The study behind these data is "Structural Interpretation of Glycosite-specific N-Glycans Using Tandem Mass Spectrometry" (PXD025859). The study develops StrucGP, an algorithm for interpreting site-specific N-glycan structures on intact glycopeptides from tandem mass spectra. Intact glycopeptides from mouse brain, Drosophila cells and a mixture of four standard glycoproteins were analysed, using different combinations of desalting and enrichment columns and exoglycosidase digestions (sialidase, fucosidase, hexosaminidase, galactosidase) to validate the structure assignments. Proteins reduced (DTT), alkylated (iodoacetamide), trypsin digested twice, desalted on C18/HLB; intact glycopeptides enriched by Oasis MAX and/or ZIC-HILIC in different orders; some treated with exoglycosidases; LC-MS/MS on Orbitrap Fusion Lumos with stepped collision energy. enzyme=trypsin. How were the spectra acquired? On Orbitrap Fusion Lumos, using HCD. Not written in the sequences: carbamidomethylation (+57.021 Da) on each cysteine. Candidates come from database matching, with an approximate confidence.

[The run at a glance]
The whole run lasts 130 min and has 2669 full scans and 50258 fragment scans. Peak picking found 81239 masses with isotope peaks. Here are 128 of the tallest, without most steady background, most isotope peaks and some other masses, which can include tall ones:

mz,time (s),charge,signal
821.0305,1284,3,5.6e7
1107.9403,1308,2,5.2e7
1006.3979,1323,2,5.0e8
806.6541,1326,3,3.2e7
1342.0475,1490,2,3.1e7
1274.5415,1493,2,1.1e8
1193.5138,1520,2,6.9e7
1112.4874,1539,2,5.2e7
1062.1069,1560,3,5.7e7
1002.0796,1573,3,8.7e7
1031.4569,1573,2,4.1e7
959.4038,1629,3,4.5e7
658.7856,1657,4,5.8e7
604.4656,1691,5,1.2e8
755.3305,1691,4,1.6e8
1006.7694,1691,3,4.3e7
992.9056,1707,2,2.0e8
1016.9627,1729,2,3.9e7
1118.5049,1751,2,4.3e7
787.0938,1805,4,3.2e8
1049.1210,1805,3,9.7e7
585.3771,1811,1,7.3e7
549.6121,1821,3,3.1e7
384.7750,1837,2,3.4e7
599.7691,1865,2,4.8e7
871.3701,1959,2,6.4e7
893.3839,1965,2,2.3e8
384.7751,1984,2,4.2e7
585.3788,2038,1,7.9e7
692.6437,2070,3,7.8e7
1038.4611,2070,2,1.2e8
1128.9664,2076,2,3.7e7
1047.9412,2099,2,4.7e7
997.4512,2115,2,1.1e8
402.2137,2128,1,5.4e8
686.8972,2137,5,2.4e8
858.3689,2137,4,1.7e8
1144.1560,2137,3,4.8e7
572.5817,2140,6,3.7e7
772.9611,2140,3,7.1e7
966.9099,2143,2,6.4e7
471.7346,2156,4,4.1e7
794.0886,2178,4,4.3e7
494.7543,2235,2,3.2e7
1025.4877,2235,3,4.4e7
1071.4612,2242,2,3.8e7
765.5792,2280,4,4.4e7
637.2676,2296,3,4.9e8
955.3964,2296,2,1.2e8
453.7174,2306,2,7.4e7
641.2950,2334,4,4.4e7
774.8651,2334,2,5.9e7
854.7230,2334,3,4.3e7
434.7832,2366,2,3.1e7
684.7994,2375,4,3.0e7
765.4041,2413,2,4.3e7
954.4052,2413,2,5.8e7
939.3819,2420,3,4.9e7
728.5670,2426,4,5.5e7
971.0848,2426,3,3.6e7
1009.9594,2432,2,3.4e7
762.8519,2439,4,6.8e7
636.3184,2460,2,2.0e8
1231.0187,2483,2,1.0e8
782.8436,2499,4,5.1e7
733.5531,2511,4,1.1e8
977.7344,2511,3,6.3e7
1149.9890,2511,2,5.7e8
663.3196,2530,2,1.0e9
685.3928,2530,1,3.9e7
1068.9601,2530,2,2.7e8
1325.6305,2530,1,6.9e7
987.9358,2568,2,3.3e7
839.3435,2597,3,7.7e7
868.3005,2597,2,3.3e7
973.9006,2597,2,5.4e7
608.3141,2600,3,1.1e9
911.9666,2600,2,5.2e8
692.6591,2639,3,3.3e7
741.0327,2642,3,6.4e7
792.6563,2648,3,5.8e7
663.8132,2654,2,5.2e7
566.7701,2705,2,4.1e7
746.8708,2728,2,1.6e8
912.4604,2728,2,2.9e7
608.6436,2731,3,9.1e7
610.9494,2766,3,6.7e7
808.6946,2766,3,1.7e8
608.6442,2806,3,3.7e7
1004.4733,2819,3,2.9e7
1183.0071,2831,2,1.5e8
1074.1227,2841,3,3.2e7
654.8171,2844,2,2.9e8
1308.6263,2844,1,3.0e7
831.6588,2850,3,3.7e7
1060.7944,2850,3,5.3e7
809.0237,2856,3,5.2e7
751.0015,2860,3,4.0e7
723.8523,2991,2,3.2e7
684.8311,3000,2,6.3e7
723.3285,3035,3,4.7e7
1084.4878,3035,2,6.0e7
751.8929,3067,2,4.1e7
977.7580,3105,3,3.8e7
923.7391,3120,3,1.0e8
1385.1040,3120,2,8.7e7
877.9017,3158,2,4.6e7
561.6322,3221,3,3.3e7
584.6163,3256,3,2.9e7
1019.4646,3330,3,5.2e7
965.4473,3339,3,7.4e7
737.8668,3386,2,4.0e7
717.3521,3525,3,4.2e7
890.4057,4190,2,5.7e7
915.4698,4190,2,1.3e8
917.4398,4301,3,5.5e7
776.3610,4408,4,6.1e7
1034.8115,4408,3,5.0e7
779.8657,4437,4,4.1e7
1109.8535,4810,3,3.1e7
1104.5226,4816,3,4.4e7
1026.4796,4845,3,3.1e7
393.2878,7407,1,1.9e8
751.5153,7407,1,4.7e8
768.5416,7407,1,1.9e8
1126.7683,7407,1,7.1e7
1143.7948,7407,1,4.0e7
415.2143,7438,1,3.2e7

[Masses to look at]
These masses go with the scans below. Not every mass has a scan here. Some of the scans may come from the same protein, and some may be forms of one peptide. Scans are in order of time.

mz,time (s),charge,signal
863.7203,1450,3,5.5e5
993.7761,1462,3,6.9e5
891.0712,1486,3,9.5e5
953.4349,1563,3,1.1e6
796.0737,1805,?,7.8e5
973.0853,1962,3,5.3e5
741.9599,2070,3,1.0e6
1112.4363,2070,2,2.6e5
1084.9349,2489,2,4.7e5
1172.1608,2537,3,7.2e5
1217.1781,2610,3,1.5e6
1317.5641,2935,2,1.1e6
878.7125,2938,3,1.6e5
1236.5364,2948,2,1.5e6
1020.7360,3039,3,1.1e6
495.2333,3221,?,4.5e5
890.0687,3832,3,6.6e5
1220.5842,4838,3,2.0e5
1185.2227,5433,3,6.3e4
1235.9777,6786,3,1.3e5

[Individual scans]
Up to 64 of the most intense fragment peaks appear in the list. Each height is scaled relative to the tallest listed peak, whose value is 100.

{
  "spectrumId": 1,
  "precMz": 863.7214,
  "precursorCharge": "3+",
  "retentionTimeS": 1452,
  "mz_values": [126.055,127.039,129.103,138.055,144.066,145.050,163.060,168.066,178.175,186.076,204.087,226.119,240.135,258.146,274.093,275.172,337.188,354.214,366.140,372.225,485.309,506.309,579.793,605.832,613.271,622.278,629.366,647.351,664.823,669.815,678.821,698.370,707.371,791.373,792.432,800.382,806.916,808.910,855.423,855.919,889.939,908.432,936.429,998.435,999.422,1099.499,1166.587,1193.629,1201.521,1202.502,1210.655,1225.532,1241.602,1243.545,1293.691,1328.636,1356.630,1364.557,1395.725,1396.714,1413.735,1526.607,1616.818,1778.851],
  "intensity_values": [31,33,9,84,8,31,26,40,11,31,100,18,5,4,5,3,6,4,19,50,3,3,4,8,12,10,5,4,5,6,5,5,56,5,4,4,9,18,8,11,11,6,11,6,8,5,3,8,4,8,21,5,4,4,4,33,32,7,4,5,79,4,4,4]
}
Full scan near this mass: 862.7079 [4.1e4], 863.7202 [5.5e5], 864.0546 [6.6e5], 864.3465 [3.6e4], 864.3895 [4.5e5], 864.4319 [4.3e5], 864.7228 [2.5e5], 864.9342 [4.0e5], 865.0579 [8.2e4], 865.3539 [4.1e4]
Candidate: not identified

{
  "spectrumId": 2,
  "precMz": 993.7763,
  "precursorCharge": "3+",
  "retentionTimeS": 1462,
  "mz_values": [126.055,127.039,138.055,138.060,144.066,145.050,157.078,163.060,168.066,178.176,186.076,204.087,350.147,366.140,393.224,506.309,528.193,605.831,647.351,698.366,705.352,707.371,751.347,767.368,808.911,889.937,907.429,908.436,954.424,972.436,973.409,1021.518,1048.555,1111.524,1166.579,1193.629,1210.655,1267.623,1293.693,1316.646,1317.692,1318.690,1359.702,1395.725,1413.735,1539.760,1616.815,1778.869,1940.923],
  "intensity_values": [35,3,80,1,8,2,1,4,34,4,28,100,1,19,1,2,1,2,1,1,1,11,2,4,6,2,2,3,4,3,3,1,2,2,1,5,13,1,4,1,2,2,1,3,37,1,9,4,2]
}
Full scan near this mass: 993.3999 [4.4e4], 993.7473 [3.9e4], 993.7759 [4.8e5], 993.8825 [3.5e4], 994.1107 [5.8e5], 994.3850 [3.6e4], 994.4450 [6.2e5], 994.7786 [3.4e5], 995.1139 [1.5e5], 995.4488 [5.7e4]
Candidate: VGVHINNTQTK plus an N-glycan near 1769 Da; its composition is open (confidence 0.90)
Protein: Contactin-associated protein-like 2 (Cntnap2, Q9CPW0)
Fragment assignments:
- y6, 705.35
- b4, 393.22
- b5, 506.31
- ox HexNAc fragment, 138.06
- ox HexNAc fragment, 144.07
- ox HexNAc-2H2O, 168.07
- ox HexNAc-H2O, 186.08
- ox HexNAc, 204.09
- ox HexHexNAc, 366.14
- ox Hex2HexNAc, 528.19
- Y0^2+, 605.83
- Y1^2+, 707.37
- Y2^2+, 808.91
- Y3^2+, 889.94
- Y0, 1210.66
- Y1, 1413.74
- Y2, 1616.82
- Y3, 1778.87
- Y4, 1940.92

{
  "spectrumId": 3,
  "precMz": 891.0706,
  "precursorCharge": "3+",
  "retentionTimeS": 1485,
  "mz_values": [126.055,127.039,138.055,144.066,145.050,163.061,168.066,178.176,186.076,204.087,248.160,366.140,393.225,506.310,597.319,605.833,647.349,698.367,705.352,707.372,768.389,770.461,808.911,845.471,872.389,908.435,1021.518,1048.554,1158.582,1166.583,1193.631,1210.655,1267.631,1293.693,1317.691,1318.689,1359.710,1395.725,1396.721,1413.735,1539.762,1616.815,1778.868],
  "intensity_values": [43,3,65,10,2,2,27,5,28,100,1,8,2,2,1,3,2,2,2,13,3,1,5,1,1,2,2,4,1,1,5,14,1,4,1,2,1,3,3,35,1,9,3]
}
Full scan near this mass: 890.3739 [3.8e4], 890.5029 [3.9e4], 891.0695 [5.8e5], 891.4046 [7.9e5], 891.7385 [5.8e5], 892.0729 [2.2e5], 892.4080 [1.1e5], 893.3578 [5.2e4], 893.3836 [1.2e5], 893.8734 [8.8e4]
Candidate: VGVHIN(+1460.53)NTQTK (confidence 0.90)
Protein: Contactin-associated protein-like 2 (Cntnap2, Q9CPW0)
Fragment assignments:
- y2, 248.16
- y6, 705.35
- b4, 393.23
- b5, 506.31
- ox HexNAc fragment, 138.06
- ox HexNAc fragment, 144.07
- ox HexNAc-2H2O, 168.07
- ox HexNAc-H2O, 186.08
- ox HexNAc, 204.09
- ox HexHexNAc, 366.14
- Y0^2+, 605.83
- Y1^2+, 707.37
- Y2^2+, 808.91
- Y0, 1210.66
- Y1, 1413.74
- Y2, 1616.82
- Y3, 1778.87

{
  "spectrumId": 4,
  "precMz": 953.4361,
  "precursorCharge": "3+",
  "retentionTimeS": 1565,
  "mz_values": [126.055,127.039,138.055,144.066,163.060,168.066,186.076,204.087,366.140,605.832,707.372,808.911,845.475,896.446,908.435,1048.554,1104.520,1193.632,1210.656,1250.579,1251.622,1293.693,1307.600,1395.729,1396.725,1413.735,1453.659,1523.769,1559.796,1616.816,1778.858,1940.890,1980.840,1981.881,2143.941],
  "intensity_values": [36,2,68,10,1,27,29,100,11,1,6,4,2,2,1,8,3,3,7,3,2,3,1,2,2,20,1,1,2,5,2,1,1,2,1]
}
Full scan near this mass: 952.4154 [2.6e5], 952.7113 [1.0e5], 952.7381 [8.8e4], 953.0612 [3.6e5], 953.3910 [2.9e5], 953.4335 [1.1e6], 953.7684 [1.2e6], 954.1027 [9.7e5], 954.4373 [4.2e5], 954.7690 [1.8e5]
Candidate: unknown

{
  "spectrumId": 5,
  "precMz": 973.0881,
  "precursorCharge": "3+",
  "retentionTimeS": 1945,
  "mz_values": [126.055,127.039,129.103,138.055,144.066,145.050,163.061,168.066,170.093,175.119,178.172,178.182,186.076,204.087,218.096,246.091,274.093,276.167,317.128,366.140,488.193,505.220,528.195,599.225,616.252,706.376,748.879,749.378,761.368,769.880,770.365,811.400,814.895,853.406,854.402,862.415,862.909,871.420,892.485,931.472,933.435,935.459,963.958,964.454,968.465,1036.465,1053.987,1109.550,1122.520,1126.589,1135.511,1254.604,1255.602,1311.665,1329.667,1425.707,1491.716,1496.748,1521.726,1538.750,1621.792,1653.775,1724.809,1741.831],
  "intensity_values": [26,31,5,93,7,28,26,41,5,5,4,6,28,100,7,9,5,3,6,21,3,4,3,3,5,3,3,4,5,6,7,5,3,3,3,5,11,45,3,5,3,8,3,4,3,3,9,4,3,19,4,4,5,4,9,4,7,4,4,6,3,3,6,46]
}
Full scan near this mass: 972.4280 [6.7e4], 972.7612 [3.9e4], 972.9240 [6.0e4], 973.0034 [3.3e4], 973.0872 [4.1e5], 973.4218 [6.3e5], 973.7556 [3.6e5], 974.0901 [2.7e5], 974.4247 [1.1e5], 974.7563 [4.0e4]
Candidate: NMANGQPHSVNITR with an N-glycan of about 1379 Da, composition not settled (confidence 0.90)
Protein: Contactin-associated protein-like 2 (Cntnap2, Q9CPW0)
Fragment assignments:
- y1, 175.12
- y2, 276.17
- b2, 246.09
- b3, 317.13
- b5, 488.19
- b6, 616.25
- b10, 1036.47
- b6-NH3, 599.23
- a2, 218.10
- ox HexNAc fragment, 138.06
- ox HexNAc fragment, 144.07
- ox HexNAc-2H2O, 168.07
- ox HexNAc-H2O, 186.08
- ox HexNAc, 204.09
- ox HexHexNAc, 366.14
- ox Hex2HexNAc, 528.20
- Y0^2+, 769.88
- Y1^2+, 871.42
- Y3^2+, 1053.99
- Y0, 1538.75
- Y1, 1741.83

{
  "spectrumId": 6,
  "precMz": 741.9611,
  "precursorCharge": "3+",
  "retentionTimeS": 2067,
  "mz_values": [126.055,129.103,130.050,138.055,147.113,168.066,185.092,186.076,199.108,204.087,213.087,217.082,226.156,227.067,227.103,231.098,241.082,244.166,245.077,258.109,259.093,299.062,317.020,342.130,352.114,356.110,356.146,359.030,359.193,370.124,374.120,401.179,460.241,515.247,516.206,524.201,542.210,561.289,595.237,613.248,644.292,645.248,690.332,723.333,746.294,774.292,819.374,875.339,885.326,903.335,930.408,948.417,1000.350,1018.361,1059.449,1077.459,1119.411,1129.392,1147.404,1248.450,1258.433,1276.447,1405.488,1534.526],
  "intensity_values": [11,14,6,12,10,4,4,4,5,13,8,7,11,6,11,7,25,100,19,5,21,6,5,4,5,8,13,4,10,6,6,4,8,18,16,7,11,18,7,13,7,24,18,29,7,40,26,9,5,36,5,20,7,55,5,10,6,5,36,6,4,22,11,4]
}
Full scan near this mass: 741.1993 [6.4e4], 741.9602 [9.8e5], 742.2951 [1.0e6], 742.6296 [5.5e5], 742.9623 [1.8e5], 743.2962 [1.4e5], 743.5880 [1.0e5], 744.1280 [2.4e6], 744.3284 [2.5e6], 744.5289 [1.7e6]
Candidate: DREDEEEDEEEEETTDPK (confidence 0.99)
Protein: 1-phosphatidylinositol 4,5-bisphosphate phosphodiesterase beta-3 (Plcb3, P51432)
Fragment assignments:
- y1, 147.11
- y2, 244.17
- y3, 359.19
- y4, 460.24
- y5, 561.29
- y6, 690.33
- y7, 819.37
- y8, 948.42
- y9, 1077.46
- b3, 401.18
- b4, 516.21
- b5, 645.25
- b6, 774.29
- b7, 903.34
- b8, 1018.36
- b9, 1147.40
- b10, 1276.45
- b11, 1405.49
- b12, 1534.53
- y1-H2O, 129.10
- y2-H2O, 226.16
- y8-H2O, 930.41
- y9-H2O, 1059.45
- y10-NH3^2+, 595.24
- b7-H2O, 885.33
- b8-H2O, 1000.35
- b9-H2O, 1129.39
- b10-H2O, 1258.43
- a6, 746.29
- a7, 875.34
- a9, 1119.41
- a10, 1248.45
- DP-CO internal, 185.09
- DP internal, 213.09
- TD internal, 217.08
- ED-H2O internal, 227.07
- ET internal, 231.10
- EE-H2O internal, 241.08
- ED internal, 245.08
- EE internal, 259.09
- EDE-H2O internal, 356.11
- EDE internal, 374.12

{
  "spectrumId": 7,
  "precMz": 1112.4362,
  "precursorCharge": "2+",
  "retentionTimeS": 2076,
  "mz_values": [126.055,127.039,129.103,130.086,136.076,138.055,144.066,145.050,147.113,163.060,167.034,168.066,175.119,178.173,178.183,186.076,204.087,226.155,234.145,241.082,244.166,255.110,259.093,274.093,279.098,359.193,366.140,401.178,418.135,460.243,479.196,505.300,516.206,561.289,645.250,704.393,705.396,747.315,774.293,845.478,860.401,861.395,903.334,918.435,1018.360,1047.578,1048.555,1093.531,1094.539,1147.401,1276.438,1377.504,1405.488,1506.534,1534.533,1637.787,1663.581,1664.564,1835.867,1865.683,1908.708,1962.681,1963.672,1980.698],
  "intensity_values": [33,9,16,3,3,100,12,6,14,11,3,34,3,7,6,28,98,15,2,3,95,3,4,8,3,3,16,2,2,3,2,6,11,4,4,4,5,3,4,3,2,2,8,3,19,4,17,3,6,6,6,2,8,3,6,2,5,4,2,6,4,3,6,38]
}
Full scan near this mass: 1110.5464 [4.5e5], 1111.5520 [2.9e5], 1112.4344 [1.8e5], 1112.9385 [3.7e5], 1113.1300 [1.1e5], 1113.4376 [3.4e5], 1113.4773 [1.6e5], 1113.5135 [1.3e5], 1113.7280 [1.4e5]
The same neutral mass as scan 6, at another charge and at about the same time. Shared peaks include that scan's b10, b11, b12, y1, y2, y3, y4 and y5.
Candidate: DREDEEEDEEEEETTDPK (confidence 0.99)
Protein: 1-phosphatidylinositol 4,5-bisphosphate phosphodiesterase beta-3 (Plcb3, P51432)
Fragment assignments:
- y1, 147.11
- y2, 244.17
- y3, 359.19
- y4, 460.24
- y5, 561.29
- b3, 401.18
- b4, 516.21
- b5, 645.25
- b6, 774.29
- b7, 903.33
- b8, 1018.36
- b9, 1147.40
- b10, 1276.44
- b11, 1405.49
- b12, 1534.53
- b13, 1663.58
- b15, 1865.68
- b16, 1980.70
- y1-H2O, 129.10
- y1-NH3, 130.09
- y2-H2O, 226.16
- b2-NH3, 255.11
- b16-H2O, 1962.68
- b16-NH3, 1963.67
- a11, 1377.50
- a12, 1506.53

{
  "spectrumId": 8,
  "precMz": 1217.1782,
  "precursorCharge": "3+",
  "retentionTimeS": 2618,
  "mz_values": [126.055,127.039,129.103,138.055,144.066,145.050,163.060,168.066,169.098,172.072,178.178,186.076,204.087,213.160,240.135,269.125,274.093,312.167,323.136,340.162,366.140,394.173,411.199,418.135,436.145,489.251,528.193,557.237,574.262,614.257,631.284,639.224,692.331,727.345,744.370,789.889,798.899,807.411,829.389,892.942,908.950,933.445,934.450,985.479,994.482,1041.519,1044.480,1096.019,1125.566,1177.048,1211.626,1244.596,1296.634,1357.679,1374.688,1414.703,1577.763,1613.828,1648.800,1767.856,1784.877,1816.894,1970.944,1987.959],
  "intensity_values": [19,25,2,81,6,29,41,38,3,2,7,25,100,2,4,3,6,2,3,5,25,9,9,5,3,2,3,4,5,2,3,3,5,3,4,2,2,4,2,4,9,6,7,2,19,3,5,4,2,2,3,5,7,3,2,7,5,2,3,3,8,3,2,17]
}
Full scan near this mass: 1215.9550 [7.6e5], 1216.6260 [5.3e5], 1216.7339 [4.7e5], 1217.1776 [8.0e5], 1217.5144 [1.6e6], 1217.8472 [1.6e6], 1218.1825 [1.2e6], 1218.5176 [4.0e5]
Candidate: GNPAAYGITVTNHPMNK carrying about 1865 Da of N-glycan of unsettled composition (confidence 0.90)
Protein: ATP-binding cassette sub-family A member 2 (Abca2, P41234)
Fragment assignments:
- y4, 489.25
- y9, 1041.52
- y11, 1211.63
- y12, 1374.69
- y15, 1613.83
- y15^2+, 807.41
- b2, 172.07
- b3, 269.13
- b4, 340.16
- b5, 411.20
- b6, 574.26
- b7, 631.28
- b8, 744.37
- b13, 1296.63
- y1-H2O, 129.10
- y15-NH3^2+, 798.90
- b4-NH3, 323.14
- b5-NH3, 394.17
- b6-NH3, 557.24
- b7-NH3, 614.26
- b8-NH3, 727.35
- a4, 312.17
- ox HexNAc fragment, 138.06
- ox HexNAc fragment, 144.07
- ox HexNAc-2H2O, 168.07
- ox HexNAc-H2O, 186.08
- ox HexNAc, 204.09
- ox HexHexNAc, 366.14
- ox Hex2HexNAc, 528.19
- Y0^2+, 892.94
- Y1^2+, 994.48
- Y2^2+, 1096.02
- Y3^2+, 1177.05
- Y0, 1784.88
- Y1, 1987.96
- PA internal, 169.10
- PAA internal, 240.14

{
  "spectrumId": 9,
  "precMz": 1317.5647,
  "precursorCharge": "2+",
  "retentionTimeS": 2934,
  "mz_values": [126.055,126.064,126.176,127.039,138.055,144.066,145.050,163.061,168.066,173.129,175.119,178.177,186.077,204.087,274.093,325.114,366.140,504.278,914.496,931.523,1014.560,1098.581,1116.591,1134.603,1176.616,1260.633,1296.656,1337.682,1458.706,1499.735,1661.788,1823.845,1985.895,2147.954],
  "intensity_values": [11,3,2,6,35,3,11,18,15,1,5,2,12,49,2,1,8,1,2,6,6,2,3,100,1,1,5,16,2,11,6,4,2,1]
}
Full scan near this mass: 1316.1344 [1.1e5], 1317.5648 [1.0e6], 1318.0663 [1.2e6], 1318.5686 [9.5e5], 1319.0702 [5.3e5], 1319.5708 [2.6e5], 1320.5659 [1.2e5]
Candidate: SINLTLDR with an N-glycan of about 1703 Da, composition not settled (confidence 0.90)
Protein: Contactin-associated protein-like 2 (Cntnap2, Q9CPW0)
Fragment assignments:
- y1, 175.12
- y4, 504.28
- a2, 173.13
- ox HexNAc fragment, 138.06
- ox HexNAc fragment, 144.07
- ox HexNAc-2H2O, 168.07
- ox HexNAc-H2O, 186.08
- ox HexNAc, 204.09
- ox HexHexNAc, 366.14
- Y0, 931.52
- Y1, 1134.60
- Y2, 1337.68
- Y3, 1499.74
- Y4, 1661.79
- Y5, 1823.85

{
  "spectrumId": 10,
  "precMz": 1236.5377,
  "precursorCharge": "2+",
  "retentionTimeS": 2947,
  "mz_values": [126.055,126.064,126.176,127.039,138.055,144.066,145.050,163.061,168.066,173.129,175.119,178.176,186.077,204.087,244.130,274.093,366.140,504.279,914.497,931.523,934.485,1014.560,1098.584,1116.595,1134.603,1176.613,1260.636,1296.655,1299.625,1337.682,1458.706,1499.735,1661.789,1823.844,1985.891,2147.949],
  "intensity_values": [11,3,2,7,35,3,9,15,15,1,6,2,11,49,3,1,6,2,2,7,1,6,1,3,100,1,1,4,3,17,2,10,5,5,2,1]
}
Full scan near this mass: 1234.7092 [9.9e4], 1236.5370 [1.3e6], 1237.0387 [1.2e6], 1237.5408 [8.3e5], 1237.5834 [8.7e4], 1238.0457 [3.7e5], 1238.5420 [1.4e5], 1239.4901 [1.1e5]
Candidate: SINLTLDR, glycosylated (about 1541 Da of glycan, composition uncertain) (confidence 0.90)
Protein: Contactin-associated protein-like 2 (Cntnap2, Q9CPW0)
Fragment assignments:
- y1, 175.12
- y4, 504.28
- y4-NH3^2+, 244.13
- a2, 173.13
- ox HexNAc fragment, 138.06
- ox HexNAc fragment, 144.07
- ox HexNAc-2H2O, 168.07
- ox HexNAc-H2O, 186.08
- ox HexNAc, 204.09
- ox HexHexNAc, 366.14
- Y0, 931.52
- Y1, 1134.60
- Y2, 1337.68
- Y3, 1499.74
- Y4, 1661.79
- Y5, 1823.84

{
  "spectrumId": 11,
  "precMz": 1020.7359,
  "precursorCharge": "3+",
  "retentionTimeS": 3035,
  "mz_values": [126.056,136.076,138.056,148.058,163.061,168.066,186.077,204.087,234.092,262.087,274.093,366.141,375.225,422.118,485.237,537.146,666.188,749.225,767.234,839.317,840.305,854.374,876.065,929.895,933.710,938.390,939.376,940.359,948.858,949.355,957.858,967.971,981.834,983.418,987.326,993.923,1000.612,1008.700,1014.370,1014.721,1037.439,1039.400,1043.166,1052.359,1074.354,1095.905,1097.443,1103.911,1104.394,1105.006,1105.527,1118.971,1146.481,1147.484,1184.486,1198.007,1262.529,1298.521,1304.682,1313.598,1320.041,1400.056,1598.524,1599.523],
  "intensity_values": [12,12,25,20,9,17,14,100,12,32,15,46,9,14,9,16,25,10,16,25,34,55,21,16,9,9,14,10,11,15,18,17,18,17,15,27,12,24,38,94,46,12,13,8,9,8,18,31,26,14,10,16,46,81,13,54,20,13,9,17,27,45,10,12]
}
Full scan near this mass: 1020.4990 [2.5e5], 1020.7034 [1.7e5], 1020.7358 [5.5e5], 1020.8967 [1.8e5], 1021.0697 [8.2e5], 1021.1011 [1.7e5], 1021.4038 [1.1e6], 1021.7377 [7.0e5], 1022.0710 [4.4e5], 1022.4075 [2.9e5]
Candidate: CTCDETGYSGATCHNSIYEPSCEAYK (confidence 0.90)
Protein: Contactin-associated protein-like 2 (Cntnap2, Q9CPW0)
Fragment assignments:
- y7, 854.37
- y8, 983.42
- y9, 1146.48
- y15^2+, 929.90
- y17^2+, 993.92
- y18^2+, 1037.44
- y19^2+, 1118.97
- y20^2+, 1147.48
- y21^2+, 1198.01
- y22^2+, 1262.53
- y23^2+, 1320.04
- y24^2+, 1400.06
- y24^3+, 933.71
- b2, 262.09
- b3, 422.12
- b4, 537.15
- b5, 666.19
- b6, 767.23
- b8, 987.33
- b9, 1074.35
- b17^2+, 957.86
- b18^2+, 1039.40
- b19^2+, 1103.91
- b6-H2O, 749.23
- b17-H2O^2+, 948.86
- b17-NH3^2+, 949.36
- a2, 234.09
- prec-H2O^3+, 1014.72
- Imm-Y, 136.08

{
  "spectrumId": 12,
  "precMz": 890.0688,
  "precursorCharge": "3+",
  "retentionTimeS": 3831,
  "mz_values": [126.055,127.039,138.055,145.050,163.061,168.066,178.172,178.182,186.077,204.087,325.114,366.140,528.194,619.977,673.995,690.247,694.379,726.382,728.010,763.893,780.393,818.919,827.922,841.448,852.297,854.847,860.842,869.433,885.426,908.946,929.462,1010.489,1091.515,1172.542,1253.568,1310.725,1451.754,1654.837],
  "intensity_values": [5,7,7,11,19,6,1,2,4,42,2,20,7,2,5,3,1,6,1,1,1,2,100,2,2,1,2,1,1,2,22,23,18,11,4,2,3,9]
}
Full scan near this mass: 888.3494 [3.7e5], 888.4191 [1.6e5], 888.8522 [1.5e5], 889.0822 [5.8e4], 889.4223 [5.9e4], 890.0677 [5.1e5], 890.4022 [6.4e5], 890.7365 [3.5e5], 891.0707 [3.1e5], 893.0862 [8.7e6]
Candidate: none found

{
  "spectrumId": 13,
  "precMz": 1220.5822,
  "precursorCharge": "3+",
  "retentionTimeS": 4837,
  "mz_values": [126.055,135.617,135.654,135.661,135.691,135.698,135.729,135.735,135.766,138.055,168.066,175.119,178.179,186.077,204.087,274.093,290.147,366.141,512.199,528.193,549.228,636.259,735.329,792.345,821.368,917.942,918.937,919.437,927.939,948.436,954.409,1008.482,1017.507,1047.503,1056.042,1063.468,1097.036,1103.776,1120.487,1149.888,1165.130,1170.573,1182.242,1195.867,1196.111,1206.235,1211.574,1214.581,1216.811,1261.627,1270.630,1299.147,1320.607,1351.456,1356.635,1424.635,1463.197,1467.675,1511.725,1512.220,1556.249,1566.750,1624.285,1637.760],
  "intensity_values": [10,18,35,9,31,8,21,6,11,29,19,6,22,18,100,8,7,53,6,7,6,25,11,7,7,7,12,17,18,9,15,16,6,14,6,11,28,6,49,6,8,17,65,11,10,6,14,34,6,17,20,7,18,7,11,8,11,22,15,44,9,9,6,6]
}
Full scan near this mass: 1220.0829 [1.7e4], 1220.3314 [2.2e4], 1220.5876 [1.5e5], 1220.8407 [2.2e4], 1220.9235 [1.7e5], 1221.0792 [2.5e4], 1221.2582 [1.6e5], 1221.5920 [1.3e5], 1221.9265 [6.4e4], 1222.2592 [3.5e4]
Candidate: DPSIHSVNVFQGHTDTVTSAVFTVGDNVVSGSDDR (confidence 0.90)
Protein: WD repeat-containing protein 37 (Wdr37, Q8CBE3)
Fragment assignments:
- y1, 175.12
- y2, 290.15
- y5, 549.23
- y6, 636.26
- y7, 735.33
- y9, 948.44
- y10, 1063.47
- y11, 1120.49
- y13, 1320.61
- y14, 1467.68
- y15, 1566.75
- y16, 1637.76
- y29^2+, 1512.22
- y31^2+, 1624.29
- y33^3+, 1149.89
- y34^3+, 1182.24
- b17^2+, 917.94
- b20^2+, 1047.50
- b21^2+, 1097.04
- b22^2+, 1170.57
- b24^2+, 1270.63
- b25^2+, 1299.15
- b26^2+, 1356.64
- b28^2+, 1463.20
- b30^2+, 1556.25
- b24-H2O^2+, 1261.63
- prec-H2O^3+, 1214.58

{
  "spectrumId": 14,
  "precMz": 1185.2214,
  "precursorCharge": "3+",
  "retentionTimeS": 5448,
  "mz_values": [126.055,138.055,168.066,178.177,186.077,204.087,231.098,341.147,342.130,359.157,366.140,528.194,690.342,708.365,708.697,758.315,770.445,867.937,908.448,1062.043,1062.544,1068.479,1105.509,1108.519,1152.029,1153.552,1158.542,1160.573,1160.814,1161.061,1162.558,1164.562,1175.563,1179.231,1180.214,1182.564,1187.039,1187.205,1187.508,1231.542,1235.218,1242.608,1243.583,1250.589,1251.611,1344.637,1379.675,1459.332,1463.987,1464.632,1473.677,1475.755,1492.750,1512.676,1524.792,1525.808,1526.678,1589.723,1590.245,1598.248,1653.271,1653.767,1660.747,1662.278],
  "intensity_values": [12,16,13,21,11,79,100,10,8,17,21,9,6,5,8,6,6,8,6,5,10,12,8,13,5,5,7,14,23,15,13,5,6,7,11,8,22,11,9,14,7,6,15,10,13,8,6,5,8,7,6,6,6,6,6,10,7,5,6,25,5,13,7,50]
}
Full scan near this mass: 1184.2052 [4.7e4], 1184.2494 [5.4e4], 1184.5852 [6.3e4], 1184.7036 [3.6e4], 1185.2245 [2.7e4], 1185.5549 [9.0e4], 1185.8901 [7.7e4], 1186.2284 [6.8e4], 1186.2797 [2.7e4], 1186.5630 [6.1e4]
Candidate: ETQAQACPQEGTEAHGARLGPSIEDKGSGDPFGR (confidence 0.60)
Protein: EH domain-binding protein 1-like protein 1 (EHBP1L1, Q8N3D4, Homo sapiens), if the peptide is right
Fragment assignments:
- y21^2+, 1062.54
- y31^2+, 1598.25
- y32^2+, 1662.28
- y32^3+, 1108.52
- b2, 231.10
- b3, 359.16
- y32-NH3^2+, 1653.77
- b3-H2O, 341.15
- b3-NH3, 342.13
- b29-NH3^2+, 1473.68

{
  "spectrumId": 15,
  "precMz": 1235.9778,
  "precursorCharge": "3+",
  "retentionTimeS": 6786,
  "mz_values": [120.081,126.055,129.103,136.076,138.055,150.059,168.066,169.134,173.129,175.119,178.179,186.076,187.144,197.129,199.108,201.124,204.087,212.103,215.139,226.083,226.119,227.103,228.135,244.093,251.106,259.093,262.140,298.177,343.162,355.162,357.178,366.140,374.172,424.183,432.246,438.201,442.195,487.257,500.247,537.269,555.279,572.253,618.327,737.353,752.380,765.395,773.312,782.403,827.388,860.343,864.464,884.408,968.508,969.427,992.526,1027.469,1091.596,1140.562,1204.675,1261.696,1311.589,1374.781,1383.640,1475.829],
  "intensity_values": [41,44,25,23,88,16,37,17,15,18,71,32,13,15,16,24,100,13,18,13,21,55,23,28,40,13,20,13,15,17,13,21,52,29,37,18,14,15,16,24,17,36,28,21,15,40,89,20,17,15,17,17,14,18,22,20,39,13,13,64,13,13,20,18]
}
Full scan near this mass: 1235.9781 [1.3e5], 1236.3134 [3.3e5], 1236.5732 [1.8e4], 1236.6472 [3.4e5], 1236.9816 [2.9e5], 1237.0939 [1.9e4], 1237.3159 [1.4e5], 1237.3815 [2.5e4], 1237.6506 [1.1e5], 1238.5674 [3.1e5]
Candidate: EGSVTIVGAVSPPGGDFSDPVTSATLGIVQVFWGLDK at M+3 (confidence 0.90)
Protein: V-type proton ATPase catalytic subunit A (ATP6V1A, Q90647, Gallus gallus)
Fragment assignments:
- y2, 262.14
- y4, 432.25
- y5, 618.33
- y6, 765.40
- y7, 864.46
- y8, 992.53
- y9, 1091.60
- y10, 1204.68
- y11, 1261.70
- y12, 1374.78
- y13, 1475.83
- y1-H2O, 129.10
- b4-H2O, 355.16
- PGG internal, 212.10
- VGA internal, 228.14
- PVT internal, 298.18
- PPGGD internal, 424.18
- Imm-F, 120.08

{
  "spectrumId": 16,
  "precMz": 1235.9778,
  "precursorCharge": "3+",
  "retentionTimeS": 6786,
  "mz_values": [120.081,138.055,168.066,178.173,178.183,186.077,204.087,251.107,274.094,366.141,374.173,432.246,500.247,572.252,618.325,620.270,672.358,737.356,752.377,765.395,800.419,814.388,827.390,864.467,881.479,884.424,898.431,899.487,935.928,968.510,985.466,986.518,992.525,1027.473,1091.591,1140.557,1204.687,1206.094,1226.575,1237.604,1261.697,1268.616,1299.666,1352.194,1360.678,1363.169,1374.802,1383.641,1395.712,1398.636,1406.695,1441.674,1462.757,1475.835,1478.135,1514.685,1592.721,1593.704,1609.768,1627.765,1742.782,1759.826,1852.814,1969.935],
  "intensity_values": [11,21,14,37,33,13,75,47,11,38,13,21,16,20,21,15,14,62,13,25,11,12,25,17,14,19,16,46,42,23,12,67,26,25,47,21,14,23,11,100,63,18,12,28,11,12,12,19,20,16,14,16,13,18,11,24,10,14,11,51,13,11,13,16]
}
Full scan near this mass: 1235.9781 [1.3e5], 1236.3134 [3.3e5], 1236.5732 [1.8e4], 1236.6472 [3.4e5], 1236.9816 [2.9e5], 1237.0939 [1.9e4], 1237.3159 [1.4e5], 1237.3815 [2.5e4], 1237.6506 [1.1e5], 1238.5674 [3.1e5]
Candidate: EGSVTIVGAVSPPGGDFSDPVTSATLGIVQVFWGLDK at M+3 (confidence 0.90)
Protein: V-type proton ATPase catalytic subunit A (ATP6V1A, Q90647, Gallus gallus)
Fragment assignments:
- y4, 432.25
- y5, 618.33
- y6, 765.40
- y7, 864.47
- y8, 992.53
- y9, 1091.59
- y10, 1204.69
- y11, 1261.70
- y12, 1374.80
- y13, 1475.84
- y26^2+, 1352.19
- y27^2+, 1395.71
- Imm-F, 120.08

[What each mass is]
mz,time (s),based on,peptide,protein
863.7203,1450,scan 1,unknown,-
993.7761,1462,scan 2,"VGVHINNTQTK, glycosylated (about 1769 Da of glycan, composition uncertain)",Cntnap2
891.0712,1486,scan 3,VGVHIN(+1460.53)NTQTK,Cntnap2
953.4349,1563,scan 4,unknown,-
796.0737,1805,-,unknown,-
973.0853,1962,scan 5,NMANGQPHSVNITR plus an N-glycan near 1379 Da; its composition is open,Cntnap2
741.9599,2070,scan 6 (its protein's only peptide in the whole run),DREDEEEDEEEEETTDPK,Plcb3 (rests on one peptide)
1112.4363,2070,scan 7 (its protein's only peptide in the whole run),DREDEEEDEEEEETTDPK,Plcb3 (rests on one peptide)
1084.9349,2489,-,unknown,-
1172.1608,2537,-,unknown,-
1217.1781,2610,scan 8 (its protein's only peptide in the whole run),GNPAAYGITVTNHPMNK carrying about 1865 Da of N-glycan of unsettled composition,Abca2 (rests on one peptide)
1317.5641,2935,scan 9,SINLTLDR carrying about 1703 Da of N-glycan of unsettled composition,Cntnap2
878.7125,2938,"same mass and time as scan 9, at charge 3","SINLTLDR, glycosylated (about 1703 Da of glycan, composition uncertain)",Cntnap2
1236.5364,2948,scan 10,SINLTLDR plus an N-glycan near 1541 Da; its composition is open,Cntnap2
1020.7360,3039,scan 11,CTCDETGYSGATCHNSIYEPSCEAYK,Cntnap2
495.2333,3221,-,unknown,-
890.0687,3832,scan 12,unknown,-
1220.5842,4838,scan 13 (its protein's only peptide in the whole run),DPSIHSVNVFQGHTDTVTSAVFTVGDNVVSGSDDR,Wdr37 (rests on one peptide)
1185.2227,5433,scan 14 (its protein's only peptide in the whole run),ETQAQACPQEGTEAHGARLGPSIEDKGSGDPFGR (uncertain),"EHBP1L1, if the peptide is right (rests on one peptide)"
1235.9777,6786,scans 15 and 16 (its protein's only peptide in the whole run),EGSVTIVGAVSPPGGDFSDPVTSATLGIVQVFWGLDK at M+3,ATP6V1A (rests on one peptide)

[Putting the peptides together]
- Scans 2, 3, 5, 9, 10 and 11: 4 peptides of Contactin-associated protein-like 2 (Cntnap2, Q9CPW0). These scans cover residues 287-294, 431-441, 578-603 and 1107-1120 of its 1332 residues.